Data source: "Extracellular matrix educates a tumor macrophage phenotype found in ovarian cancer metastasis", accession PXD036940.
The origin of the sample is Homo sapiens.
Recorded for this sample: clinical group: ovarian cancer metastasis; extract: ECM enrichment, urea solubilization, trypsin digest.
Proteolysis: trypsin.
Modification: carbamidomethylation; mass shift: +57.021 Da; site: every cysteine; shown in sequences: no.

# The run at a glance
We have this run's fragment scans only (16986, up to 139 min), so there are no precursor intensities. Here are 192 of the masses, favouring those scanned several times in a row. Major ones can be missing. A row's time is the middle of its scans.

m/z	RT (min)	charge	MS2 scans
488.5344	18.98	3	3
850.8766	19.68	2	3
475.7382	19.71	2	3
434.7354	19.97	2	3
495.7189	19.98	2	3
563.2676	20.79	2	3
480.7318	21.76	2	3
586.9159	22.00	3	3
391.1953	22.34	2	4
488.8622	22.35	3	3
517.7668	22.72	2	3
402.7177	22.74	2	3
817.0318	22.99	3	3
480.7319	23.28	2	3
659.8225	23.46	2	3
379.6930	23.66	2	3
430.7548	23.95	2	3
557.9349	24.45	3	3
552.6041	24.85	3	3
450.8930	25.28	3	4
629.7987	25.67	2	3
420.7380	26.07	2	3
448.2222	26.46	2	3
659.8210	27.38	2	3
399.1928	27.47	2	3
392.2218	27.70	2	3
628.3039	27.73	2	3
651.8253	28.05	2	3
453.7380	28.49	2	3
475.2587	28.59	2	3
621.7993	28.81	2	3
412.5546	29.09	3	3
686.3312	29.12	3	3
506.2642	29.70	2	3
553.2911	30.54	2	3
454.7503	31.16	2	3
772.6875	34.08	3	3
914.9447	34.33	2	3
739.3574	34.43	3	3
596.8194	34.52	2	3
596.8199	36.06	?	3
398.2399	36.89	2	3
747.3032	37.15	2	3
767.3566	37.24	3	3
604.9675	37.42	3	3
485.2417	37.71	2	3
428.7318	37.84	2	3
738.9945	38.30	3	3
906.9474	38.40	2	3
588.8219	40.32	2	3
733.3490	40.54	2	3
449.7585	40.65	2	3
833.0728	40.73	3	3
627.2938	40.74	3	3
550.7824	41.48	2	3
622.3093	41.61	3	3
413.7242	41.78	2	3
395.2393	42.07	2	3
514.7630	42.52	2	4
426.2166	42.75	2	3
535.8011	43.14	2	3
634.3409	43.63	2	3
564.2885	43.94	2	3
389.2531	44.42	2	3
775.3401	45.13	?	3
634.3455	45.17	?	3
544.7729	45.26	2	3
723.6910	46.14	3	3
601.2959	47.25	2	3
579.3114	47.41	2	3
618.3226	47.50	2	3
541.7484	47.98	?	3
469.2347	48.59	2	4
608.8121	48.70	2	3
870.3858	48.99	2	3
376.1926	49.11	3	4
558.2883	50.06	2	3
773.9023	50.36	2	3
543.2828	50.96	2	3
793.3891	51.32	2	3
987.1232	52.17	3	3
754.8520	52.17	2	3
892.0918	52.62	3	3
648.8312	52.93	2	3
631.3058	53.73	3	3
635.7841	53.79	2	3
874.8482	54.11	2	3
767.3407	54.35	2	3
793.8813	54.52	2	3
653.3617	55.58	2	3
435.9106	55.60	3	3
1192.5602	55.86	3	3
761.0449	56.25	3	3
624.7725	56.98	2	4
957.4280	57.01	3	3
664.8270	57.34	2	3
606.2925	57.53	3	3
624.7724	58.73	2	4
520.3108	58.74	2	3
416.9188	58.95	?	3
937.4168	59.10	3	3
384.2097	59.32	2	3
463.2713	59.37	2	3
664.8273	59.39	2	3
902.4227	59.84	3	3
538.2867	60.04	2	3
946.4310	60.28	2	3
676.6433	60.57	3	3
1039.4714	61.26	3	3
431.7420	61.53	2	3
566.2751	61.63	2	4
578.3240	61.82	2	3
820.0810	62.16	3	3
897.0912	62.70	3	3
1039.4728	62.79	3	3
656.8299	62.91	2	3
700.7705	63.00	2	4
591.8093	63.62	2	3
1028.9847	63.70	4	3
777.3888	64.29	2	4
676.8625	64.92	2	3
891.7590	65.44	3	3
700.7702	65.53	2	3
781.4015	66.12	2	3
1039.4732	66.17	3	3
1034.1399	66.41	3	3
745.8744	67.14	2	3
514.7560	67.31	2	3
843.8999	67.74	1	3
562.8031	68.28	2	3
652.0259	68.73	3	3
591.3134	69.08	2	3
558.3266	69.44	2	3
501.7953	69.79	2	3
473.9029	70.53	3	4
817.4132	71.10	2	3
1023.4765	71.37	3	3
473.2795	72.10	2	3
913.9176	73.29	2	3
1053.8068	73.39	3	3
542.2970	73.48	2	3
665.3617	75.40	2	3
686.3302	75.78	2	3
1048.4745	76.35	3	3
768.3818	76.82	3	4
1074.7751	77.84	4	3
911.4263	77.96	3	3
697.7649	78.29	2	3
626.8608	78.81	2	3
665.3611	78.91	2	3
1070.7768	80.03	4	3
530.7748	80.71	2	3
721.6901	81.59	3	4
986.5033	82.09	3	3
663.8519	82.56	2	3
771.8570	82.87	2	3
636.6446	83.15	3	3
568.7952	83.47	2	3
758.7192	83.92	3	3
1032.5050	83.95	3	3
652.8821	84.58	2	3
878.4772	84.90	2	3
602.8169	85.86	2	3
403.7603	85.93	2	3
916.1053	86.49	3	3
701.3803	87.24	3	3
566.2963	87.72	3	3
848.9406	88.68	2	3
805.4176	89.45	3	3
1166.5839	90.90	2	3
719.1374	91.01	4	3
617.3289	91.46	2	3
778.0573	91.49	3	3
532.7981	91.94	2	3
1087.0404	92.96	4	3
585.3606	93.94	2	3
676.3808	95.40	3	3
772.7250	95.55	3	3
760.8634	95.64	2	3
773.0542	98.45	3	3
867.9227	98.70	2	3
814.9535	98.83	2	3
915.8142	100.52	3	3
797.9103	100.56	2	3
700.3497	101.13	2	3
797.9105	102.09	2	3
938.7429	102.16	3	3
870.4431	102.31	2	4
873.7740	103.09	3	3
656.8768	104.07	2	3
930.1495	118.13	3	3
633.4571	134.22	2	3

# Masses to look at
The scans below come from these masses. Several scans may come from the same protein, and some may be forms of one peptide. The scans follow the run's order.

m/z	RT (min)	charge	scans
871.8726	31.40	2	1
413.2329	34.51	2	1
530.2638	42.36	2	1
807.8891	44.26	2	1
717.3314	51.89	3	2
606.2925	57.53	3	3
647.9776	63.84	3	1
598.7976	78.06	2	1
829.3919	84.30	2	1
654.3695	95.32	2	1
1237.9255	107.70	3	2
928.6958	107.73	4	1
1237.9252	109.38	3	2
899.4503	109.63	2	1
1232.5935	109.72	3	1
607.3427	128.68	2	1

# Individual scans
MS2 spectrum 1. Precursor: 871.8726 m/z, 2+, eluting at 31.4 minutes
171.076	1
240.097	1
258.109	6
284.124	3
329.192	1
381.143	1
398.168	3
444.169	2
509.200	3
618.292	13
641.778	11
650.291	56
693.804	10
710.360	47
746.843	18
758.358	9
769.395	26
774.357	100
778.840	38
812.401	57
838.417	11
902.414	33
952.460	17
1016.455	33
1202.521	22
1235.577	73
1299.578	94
Match: GEP[+15.9949]GSPGENGAP[+15.9949]GQM[+15.9949]GPR [unlikely, 35%]
Annotated peaks: y3 at 329.192 | y7 at 774.357 | y9 at 902.414 | y10 at 1016.455 | y12 at 1202.521 | y13 at 1299.578 | y13²⁺ at 650.291 | y14²⁺ at 693.804 | y16²⁺ at 778.840 | b5 at 444.169 | y7-CH4SO at 710.360 | y9-CH4SO at 838.417 | y10-CH4SO at 952.460 | y13-CH4SO at 1235.577 | y13-CH4SO²⁺ at 618.292 | y13-NH3²⁺ at 641.778 | y16-CH4SO²⁺ at 746.843 | internal P[+15.9949]G at 171.076 | internal P[+15.9949]GS-H2O at 240.097 | internal P[+15.9949]GS at 258.109 | internal PGE at 284.124 | internal PGEN at 398.168

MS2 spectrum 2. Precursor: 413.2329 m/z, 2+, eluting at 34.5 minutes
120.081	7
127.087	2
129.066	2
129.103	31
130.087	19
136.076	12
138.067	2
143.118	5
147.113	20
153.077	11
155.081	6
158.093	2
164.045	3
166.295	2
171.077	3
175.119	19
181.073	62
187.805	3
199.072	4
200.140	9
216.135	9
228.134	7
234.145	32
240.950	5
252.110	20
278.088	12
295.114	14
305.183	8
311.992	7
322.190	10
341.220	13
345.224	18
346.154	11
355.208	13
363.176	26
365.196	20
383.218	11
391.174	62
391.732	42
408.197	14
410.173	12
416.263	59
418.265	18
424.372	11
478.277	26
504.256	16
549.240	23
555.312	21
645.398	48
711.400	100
Match: [+43.0058]-HNLLASK [probable, 90%]
Annotated peaks: y1 at 147.113 | y2 at 234.145 | y3 at 305.183 | y4 at 418.265 | y6 at 645.398 | b1 at 181.073 | b2 at 295.114 | b3 at 408.197 | y1-H2O at 129.103 | y1-NH3 at 130.087 | y2-H2O at 216.135 | b2-NH3 at 278.088 | b3-NH3 at 391.174 | b4-NH3 at 504.256 | a1 at 153.077 | internal NLL at 341.220

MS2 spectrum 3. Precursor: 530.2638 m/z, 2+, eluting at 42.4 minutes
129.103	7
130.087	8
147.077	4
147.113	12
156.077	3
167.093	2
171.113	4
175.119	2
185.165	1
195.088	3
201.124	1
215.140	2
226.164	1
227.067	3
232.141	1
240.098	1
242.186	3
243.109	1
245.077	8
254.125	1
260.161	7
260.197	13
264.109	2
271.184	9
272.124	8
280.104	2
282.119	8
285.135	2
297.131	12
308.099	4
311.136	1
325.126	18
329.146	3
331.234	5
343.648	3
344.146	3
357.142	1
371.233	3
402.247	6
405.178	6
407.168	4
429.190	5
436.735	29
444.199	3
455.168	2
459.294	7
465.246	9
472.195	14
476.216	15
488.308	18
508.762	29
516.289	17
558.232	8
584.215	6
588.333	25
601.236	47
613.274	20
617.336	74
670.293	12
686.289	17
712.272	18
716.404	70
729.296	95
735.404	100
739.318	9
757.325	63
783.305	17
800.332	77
Match: [+43.0058]-SGHFEQAIK [probable, 90%]
Annotated peaks: y1 at 147.113 | y2 at 260.197 | y3 at 331.234 | y4 at 459.294 | y5 at 588.333 | y6 at 735.404 | y7²⁺ at 436.735 | y8²⁺ at 465.246 | b3 at 325.126 | b4 at 472.195 | b5 at 601.236 | b6 at 729.296 | b7 at 800.332 | y1-H2O at 129.103 | y1-NH3 at 130.087 | y2-H2O at 242.186 | b6-NH3 at 712.272 | b7-NH3 at 783.305 | a3 at 297.131 | a4 at 444.199 | internal GH-CO at 167.093 | internal GH at 195.088 | internal HF at 285.135 | internal EQA-H2O at 311.136 | internal EQA at 329.146 | internal FEQ at 405.178 | internal FEQA at 476.216

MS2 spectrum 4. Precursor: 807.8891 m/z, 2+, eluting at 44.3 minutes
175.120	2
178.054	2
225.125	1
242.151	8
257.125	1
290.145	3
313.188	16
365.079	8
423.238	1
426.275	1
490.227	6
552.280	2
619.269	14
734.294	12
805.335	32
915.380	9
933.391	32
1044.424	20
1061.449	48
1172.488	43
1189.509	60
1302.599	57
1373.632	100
Match: IQALQQQADEAEDR [confident, 99%]
Annotated peaks: y1 at 175.120 | y2 at 290.145 | y4 at 490.227 | y5 at 619.269 | y6 at 734.294 | y7 at 805.335 | y8 at 933.391 | y9 at 1061.449 | y10 at 1189.509 | y11 at 1302.599 | y12 at 1373.632 | b2 at 242.151 | b3 at 313.188 | b4 at 426.275 | y8-H2O at 915.380 | y9-NH3 at 1044.424 | y10-NH3 at 1172.488 | b2-NH3 at 225.125 | internal QQ at 257.125

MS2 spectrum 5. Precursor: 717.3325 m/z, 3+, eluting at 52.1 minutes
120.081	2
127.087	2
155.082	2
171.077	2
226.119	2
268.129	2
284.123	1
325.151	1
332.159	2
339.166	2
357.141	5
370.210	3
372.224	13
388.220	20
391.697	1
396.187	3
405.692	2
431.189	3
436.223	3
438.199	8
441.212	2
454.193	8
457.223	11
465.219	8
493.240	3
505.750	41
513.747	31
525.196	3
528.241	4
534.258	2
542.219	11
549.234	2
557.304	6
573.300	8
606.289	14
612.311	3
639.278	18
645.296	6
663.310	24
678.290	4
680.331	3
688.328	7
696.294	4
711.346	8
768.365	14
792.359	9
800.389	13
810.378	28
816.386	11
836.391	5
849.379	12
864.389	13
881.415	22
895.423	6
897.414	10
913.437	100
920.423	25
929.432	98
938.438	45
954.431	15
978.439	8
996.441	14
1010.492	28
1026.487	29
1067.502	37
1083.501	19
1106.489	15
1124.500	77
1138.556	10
Match: GEP[+15.9949]GPP[+15.9949]GPAGFAGPP[+15.9949]GADGQP[+15.9949]GAK [possible, 50%]; alternatively GEP[+15.9949]GPP[+15.9949]GPAGFAGP[+15.9949]PGADGQP[+15.9949]GAK [unlikely, 20%]
The peaks do not settle the modification site.
Annotated peaks, assuming the first: y4 at 388.220 | y6 at 573.300 | y7 at 688.328 | y9 at 816.386 | y10 at 929.432 | y10²⁺ at 465.219 | y11 at 1026.487 | y11²⁺ at 513.747 | y12 at 1083.501 | b4 at 357.141 | b5 at 454.193 | b9 at 792.359 | b10 at 849.379 | b11 at 996.441 | b13 at 1124.500 | y4-H2O at 370.210 | b6-H2O at 549.234 | b11-H2O at 978.439 | b13-H2O at 1106.489 | internal GP-CO at 127.087 | internal GP at 155.082 | internal P[+15.9949]G at 171.077 | internal GPA at 226.119 | internal P[+15.9949]GP at 268.129 | internal GPP[+15.9949]G at 325.151 | internal P[+15.9949]GPA at 339.166 | internal P[+15.9949]GPAG at 396.187 | internal P[+15.9949]GPP[+15.9949]G at 438.199 | internal PP[+15.9949]GPAG at 493.240 | internal P[+15.9949]GADGQ at 542.219 | imm. F at 120.081

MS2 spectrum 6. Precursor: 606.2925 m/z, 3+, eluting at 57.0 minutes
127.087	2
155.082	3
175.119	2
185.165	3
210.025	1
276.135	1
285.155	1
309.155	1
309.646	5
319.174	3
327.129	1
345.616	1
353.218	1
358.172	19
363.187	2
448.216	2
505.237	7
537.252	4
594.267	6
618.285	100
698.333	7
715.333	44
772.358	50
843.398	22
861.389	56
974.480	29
Match: GPPGPMGPP[+15.9949]GLAGPP[+15.9949]GESGR [likely, 70%]
Annotated peaks: y1 at 175.119 | y3 at 319.174 | y4 at 448.216 | y5 at 505.237 | y6 at 618.285 | y6²⁺ at 309.646 | y7 at 715.333 | y7²⁺ at 358.172 | y8 at 772.358 | y9 at 843.398 | b2 at 155.082 | b4 at 309.155 | b6 at 537.252 | b7 at 594.267 | b10 at 861.389 | b11 at 974.480 | a2 at 127.087

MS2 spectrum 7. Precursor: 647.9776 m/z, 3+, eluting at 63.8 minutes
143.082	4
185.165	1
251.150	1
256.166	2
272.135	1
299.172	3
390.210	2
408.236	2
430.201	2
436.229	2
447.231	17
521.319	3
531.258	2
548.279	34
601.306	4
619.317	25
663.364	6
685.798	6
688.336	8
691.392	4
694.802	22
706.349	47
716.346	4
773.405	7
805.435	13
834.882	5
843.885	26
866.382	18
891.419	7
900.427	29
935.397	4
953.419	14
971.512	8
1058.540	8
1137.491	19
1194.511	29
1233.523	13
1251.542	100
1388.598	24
Match: [+43.0058]-VLGQLHGGPSSCSATGTNR [probable, 85%]
Annotated peaks: y3 at 390.210 | y4 at 447.231 | y5 at 548.279 | y6 at 619.317 | y7 at 706.349 | y8 at 866.382 | y9 at 953.419 | y11 at 1137.491 | y12 at 1194.511 | y13 at 1251.542 | y14 at 1388.598 | y14²⁺ at 694.802 | y17²⁺ at 843.885 | y18²⁺ at 900.427 | b1 at 143.082 | b2 at 256.166 | b6 at 691.392 | b8 at 805.435 | y2-NH3 at 272.135 | y4-NH3 at 430.201 | y5-NH3 at 531.258 | y6-H2O at 601.306 | y7-H2O at 688.336 | y9-H2O at 935.397 | y13-H2O at 1233.523 | y14-H2O²⁺ at 685.798 | y17-H2O²⁺ at 834.882 | y18-H2O²⁺ at 891.419 | b10-H2O at 971.512 | b11-H2O at 1058.540 | internal LH at 251.150 | internal LGQ at 299.172 | internal GQLH at 436.229

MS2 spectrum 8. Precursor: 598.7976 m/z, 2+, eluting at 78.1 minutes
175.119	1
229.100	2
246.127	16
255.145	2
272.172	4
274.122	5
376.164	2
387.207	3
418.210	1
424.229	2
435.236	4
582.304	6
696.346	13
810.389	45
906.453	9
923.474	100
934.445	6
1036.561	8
Match: CLLNNFYPR [confident, 99%]
Annotated peaks: y1 at 175.119 | y2 at 272.172 | y3 at 435.236 | y4 at 582.304 | y5 at 696.346 | y6 at 810.389 | y7 at 923.474 | y8 at 1036.561 | b2 at 274.122 | b3 at 387.207 | y2-NH3 at 255.145 | y3-NH3 at 418.210 | y7-NH3 at 906.453 | a2 at 246.127 | internal NNF at 376.164

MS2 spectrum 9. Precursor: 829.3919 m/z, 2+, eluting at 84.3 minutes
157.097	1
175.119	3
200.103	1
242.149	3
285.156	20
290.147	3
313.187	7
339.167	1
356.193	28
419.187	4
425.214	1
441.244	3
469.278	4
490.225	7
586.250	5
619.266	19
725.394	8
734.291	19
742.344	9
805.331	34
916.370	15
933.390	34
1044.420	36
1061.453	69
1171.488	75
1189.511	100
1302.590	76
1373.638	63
Compared with scan 4, this peptide measures about 43.01 Da heavier. The peaks in common include that scan's y5, y6, y7, y8, y9, y10, y11 and y12. Shifted by that mass: that scan's b2 to 285.156, b3 to 356.193, b4 to 469.278.
Match: [+43.0058]-IQALQQQADEAEDR [likely, 80%]
Annotated peaks: y1 at 175.119 | y2 at 290.147 | y3 at 419.187 | y4 at 490.225 | y5 at 619.266 | y6 at 734.291 | y7 at 805.331 | y8 at 933.390 | y9 at 1061.453 | y10 at 1189.511 | y11 at 1302.590 | y12 at 1373.638 | b1 at 157.097 | b2 at 285.156 | b3 at 356.193 | b4 at 469.278 | b6 at 725.394 | y8-NH3 at 916.370 | y9-NH3 at 1044.420 | y10-H2O at 1171.488 | y10-H2O²⁺ at 586.250 | y13-H2O²⁺ at 742.344 | b3-NH3 at 339.167 | internal QA at 200.103 | internal LQ at 242.149 | internal QAL at 313.187 | internal QALQ at 441.244

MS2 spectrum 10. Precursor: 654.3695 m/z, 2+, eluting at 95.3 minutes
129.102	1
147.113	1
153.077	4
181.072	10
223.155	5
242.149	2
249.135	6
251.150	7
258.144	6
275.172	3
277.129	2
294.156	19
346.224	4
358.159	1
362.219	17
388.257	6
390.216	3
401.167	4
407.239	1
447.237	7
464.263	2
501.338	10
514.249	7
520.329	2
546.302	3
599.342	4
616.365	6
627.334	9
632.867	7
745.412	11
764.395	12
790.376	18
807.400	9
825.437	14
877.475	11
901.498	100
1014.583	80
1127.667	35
Match: [+43.0058]-HLLGVEDLLQK [probable, 90%]
Annotated peaks: y1 at 147.113 | y2 at 275.172 | y3 at 388.257 | y4 at 501.338 | y5 at 616.365 | y6 at 745.412 | y8 at 901.498 | y9 at 1014.583 | y10 at 1127.667 | b1 at 181.072 | b2 at 294.156 | b3 at 407.239 | b4 at 464.263 | b7 at 807.400 | y1-H2O at 129.102 | y2-NH3 at 258.144 | y5-NH3 at 599.342 | a1 at 153.077 | internal LQ at 242.149 | internal EDL at 358.159 | internal GVED at 401.167

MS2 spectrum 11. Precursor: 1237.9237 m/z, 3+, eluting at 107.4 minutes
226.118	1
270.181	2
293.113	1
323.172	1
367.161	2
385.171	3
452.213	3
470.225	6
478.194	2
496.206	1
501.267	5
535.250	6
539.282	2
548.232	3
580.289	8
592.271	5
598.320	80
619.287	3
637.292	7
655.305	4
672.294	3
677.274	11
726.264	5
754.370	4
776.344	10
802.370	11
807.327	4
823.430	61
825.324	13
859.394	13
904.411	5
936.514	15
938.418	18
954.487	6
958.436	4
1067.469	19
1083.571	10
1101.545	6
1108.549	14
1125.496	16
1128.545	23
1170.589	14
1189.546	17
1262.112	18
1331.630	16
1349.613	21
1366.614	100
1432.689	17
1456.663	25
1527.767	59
Match: TGDAGPVGP[+15.9949]P[+15.9949]GPPGP[+15.9949]PGPP[+15.9949]GPPSAGFDFSFLPQPPQEK [unlikely, 15%]; alternatively TGDAGPVGP[+15.9949]P[+15.9949]GPPGPP[+15.9949]GP[+15.9949]PGPPSAGFDFSFLPQPPQEK [unlikely, 15%]; alternatively TGDAGPVGPP[+15.9949]GPP[+15.9949]GP[+15.9949]PGP[+15.9949]PGPPSAGFDFSFLPQPPQEK [unlikely, 5%]
The peaks do not settle the modification site.
Annotated peaks, assuming the first: y4 at 501.267 | y5 at 598.320 | y7 at 823.430 | y8 at 936.514 | y9 at 1083.571 | y12 at 1432.689 | y21²⁺ at 1128.545 | y24²⁺ at 1262.112 | b8 at 655.305 | b11 at 938.418 | b14 at 1189.546 | b17 at 1456.663 | b8-H2O at 637.292 | internal PQ at 226.118 | internal PQP at 323.172 | internal PPQE at 452.213 | internal P[+15.9949]P[+15.9949]GPPG at 535.250

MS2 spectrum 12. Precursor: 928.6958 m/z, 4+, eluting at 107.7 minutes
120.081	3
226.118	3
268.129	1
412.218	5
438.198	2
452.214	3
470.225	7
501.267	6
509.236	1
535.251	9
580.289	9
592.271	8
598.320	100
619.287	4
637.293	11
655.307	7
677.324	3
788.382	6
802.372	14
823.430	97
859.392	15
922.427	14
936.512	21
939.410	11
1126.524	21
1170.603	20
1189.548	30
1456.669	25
Match: TGDAGPVGPP[+15.9949]GP[+15.9949]PGP[+15.9949]PGP[+15.9949]PGPPSAGFDFSFLPQPPQEK [unlikely, 10%]; alternatively TGDAGPVGP[+15.9949]PGPP[+15.9949]GP[+15.9949]PGP[+15.9949]PGPPSAGFDFSFLPQPPQEK [unlikely, 10%]; alternatively TGDAGPVGP[+15.9949]PGP[+15.9949]PGPP[+15.9949]GP[+15.9949]PGPPSAGFDFSFLPQPPQEK [unlikely, 10%]; alternatively TGDAGPVGP[+15.9949]PGP[+15.9949]PGP[+15.9949]PGPP[+15.9949]GPPSAGFDFSFLPQPPQEK [unlikely, 10%]
The peaks do not settle the modification site.
Annotated peaks, assuming the first: y4 at 501.267 | y5 at 598.320 | y7 at 823.430 | y7²⁺ at 412.218 | y8 at 936.512 | b8 at 655.307 | b11 at 922.427 | b14 at 1189.548 | b17 at 1456.669 | b8-H2O at 637.293 | internal PQ at 226.118 | internal GPP[+15.9949] at 268.129 | internal P[+15.9949]GP[+15.9949]PG at 438.198 | internal PPQE at 452.214 | internal PP[+15.9949]GP[+15.9949]PG at 535.251 | internal PQPPQE at 677.324 | imm. F at 120.081

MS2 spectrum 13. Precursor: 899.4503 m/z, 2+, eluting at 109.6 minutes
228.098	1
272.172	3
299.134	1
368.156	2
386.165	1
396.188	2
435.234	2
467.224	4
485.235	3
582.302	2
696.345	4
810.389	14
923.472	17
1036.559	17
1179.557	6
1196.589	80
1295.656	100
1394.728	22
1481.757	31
Relative to scan 8, this peptide measures about 601.31 Da heavier. Recurring here: scan 8's y2, y3, y4, y5, y6, y7 and y8.
Match: SGTASVVCLLNNFYPR [confident, 99%]
Annotated peaks: y2 at 272.172 | y3 at 435.234 | y4 at 582.302 | y5 at 696.345 | y6 at 810.389 | y7 at 923.472 | y8 at 1036.559 | y9 at 1196.589 | y10 at 1295.656 | y11 at 1394.728 | y12 at 1481.757 | y9-NH3 at 1179.557 | b3-H2O at 228.098 | b4-H2O at 299.134 | b5-H2O at 386.165 | b6-H2O at 485.235

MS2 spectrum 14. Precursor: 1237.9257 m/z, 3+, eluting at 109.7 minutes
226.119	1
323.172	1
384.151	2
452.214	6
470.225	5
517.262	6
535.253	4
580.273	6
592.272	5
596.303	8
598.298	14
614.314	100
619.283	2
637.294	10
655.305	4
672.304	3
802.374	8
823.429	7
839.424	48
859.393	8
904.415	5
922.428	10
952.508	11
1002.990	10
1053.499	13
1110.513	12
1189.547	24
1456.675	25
Match: TGDAGPVGPP[+15.9949]GP[+15.9949]PGP[+15.9949]PGPPGPPSAGFDFSFLPQPP[+15.9949]QEK [unlikely, 10%]; alternatively TGDAGPVGP[+15.9949]PGPP[+15.9949]GP[+15.9949]PGPPGPPSAGFDFSFLPQPP[+15.9949]QEK [unlikely, 10%]; alternatively TGDAGPVGP[+15.9949]PGP[+15.9949]PGPP[+15.9949]GPPGPPSAGFDFSFLPQPP[+15.9949]QEK [unlikely, 10%]
The peaks do not settle the modification site.
Annotated peaks, assuming the first: y4 at 517.262 | y5 at 614.314 | y7 at 839.424 | y8 at 952.508 | y18²⁺ at 1002.990 | b8 at 655.305 | b11 at 922.428 | b14 at 1189.547 | b17 at 1456.675 | y5-H2O at 596.303 | b5-H2O at 384.151 | b7-H2O at 580.273 | b8-H2O at 637.294 | b11-H2O at 904.415 | internal PQ at 226.119 | internal PQP at 323.172 | internal PP[+15.9949]GP[+15.9949]PG at 535.253

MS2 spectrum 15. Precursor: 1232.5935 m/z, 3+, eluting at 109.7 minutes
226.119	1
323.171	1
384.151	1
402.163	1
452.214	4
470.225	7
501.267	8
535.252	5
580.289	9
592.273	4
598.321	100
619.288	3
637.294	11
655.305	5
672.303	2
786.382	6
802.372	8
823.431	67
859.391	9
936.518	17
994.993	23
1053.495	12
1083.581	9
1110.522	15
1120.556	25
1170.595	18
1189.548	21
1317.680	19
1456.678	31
Match: TGDAGPVGP[+15.9949]P[+15.9949]GPPGPP[+15.9949]GPPGPPSAGFDFSFLPQPPQEK [unlikely, 15%]; alternatively TGDAGPVGPP[+15.9949]GPP[+15.9949]GP[+15.9949]PGPPGPPSAGFDFSFLPQPPQEK [unlikely, 15%]
The peaks do not settle the modification site.
Annotated peaks, assuming the first: y4 at 501.267 | y5 at 598.321 | y7 at 823.431 | y8 at 936.518 | y9 at 1083.581 | y11 at 1317.680 | y18²⁺ at 994.993 | y21²⁺ at 1120.556 | b5 at 402.163 | b8 at 655.305 | b14 at 1189.548 | b17 at 1456.678 | b5-H2O at 384.151 | b8-H2O at 637.294 | internal PQ at 226.119 | internal PQP at 323.171 | internal PPQE at 452.214 | internal P[+15.9949]P[+15.9949]GPPG at 535.252

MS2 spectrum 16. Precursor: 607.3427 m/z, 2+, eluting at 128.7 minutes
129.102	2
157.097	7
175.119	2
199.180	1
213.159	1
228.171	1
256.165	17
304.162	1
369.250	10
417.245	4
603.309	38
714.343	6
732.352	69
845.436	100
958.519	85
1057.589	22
Match: [+43.0058]-LVILEGELER [probable, 85%]
Annotated peaks: y1 at 175.119 | y2 at 304.162 | y3 at 417.245 | y5 at 603.309 | y6 at 732.352 | y7 at 845.436 | y8 at 958.519 | y9 at 1057.589 | b1 at 157.097 | b2 at 256.165 | b3 at 369.250 | y6-H2O at 714.343 | a1 at 129.102 | a2 at 228.171 | internal VI at 213.159

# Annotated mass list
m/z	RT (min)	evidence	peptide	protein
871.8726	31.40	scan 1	GEP[+15.9949]GSPGENGAP[+15.9949]GQM[+15.9949]GPR (only a guess)	COL1A1, if the peptide is right
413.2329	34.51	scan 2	[+43.0058]-HNLLASK	SPTBN1
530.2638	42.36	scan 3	[+43.0058]-SGHFEQAIK	SPTBN1
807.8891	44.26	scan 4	IQALQQQADEAEDR	TPM4
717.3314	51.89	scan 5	GEP[+15.9949]GPP[+15.9949]GPAGFAGPP[+15.9949]GADGQP[+15.9949]GAK (uncertain)	COL1A1, if the peptide is right
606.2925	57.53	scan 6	GPPGPMGPP[+15.9949]GLAGPP[+15.9949]GESGR (uncertain)	COL1A1, if the peptide is right
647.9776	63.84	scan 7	[+43.0058]-VLGQLHGGPSSCSATGTNR	Protease 1 (P15636) of Achromobacter lyticus, a contaminant
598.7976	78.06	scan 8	CLLNNFYPR	Immunoglobulin kappa light chain (P0DOX7) (or a close relative)
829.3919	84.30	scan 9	[+43.0058]-IQALQQQADEAEDR (uncertain)	TPM4, if the peptide is right
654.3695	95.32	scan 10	[+43.0058]-HLLGVEDLLQK	SPTBN1
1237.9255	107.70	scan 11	TGDAGPVGP[+15.9949]P[+15.9949]GPPGP[+15.9949]PGPP[+15.9949]GPPSAGFDFSFLPQPPQEK (only a guess)	COL1A1, if the peptide is right
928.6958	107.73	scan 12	TGDAGPVGPP[+15.9949]GP[+15.9949]PGP[+15.9949]PGP[+15.9949]PGPPSAGFDFSFLPQPPQEK (only a guess)	COL1A1, if the peptide is right
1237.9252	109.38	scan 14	TGDAGPVGPP[+15.9949]GP[+15.9949]PGP[+15.9949]PGPPGPPSAGFDFSFLPQPP[+15.9949]QEK (only a guess)	COL1A1, if the peptide is right
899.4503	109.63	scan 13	SGTASVVCLLNNFYPR	Immunoglobulin kappa light chain (P0DOX7) (or a close relative)
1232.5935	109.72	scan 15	TGDAGPVGP[+15.9949]P[+15.9949]GPPGPP[+15.9949]GPPGPPSAGFDFSFLPQPPQEK (only a guess)	COL1A1, if the peptide is right
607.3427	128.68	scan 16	[+43.0058]-LVILEGELER	TPM4 (or a close relative)

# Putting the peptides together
- Scans 2, 3 and 10: 3 peptides of Spectrin beta chain, non-erythrocytic 1 (SPTBN1, Q01082). These scans cover residues 559-569, 691-699 and 1479-1485 of its 2364 residues.
- Scans 4 and 16: 2 peptides of Tropomyosin alpha-4 chain (TPM4, P67936). These scans cover residues 14-27 and 133-142 of its 248 residues. 1 of the peptides could also come from a close relative. Scan 9 may belong here too.
- Scans 8 and 13: 2 peptides of Immunoglobulin kappa light chain (P0DOX7). These scans cover residues 127-142 of its 214 residues. Each could also come from a close relative.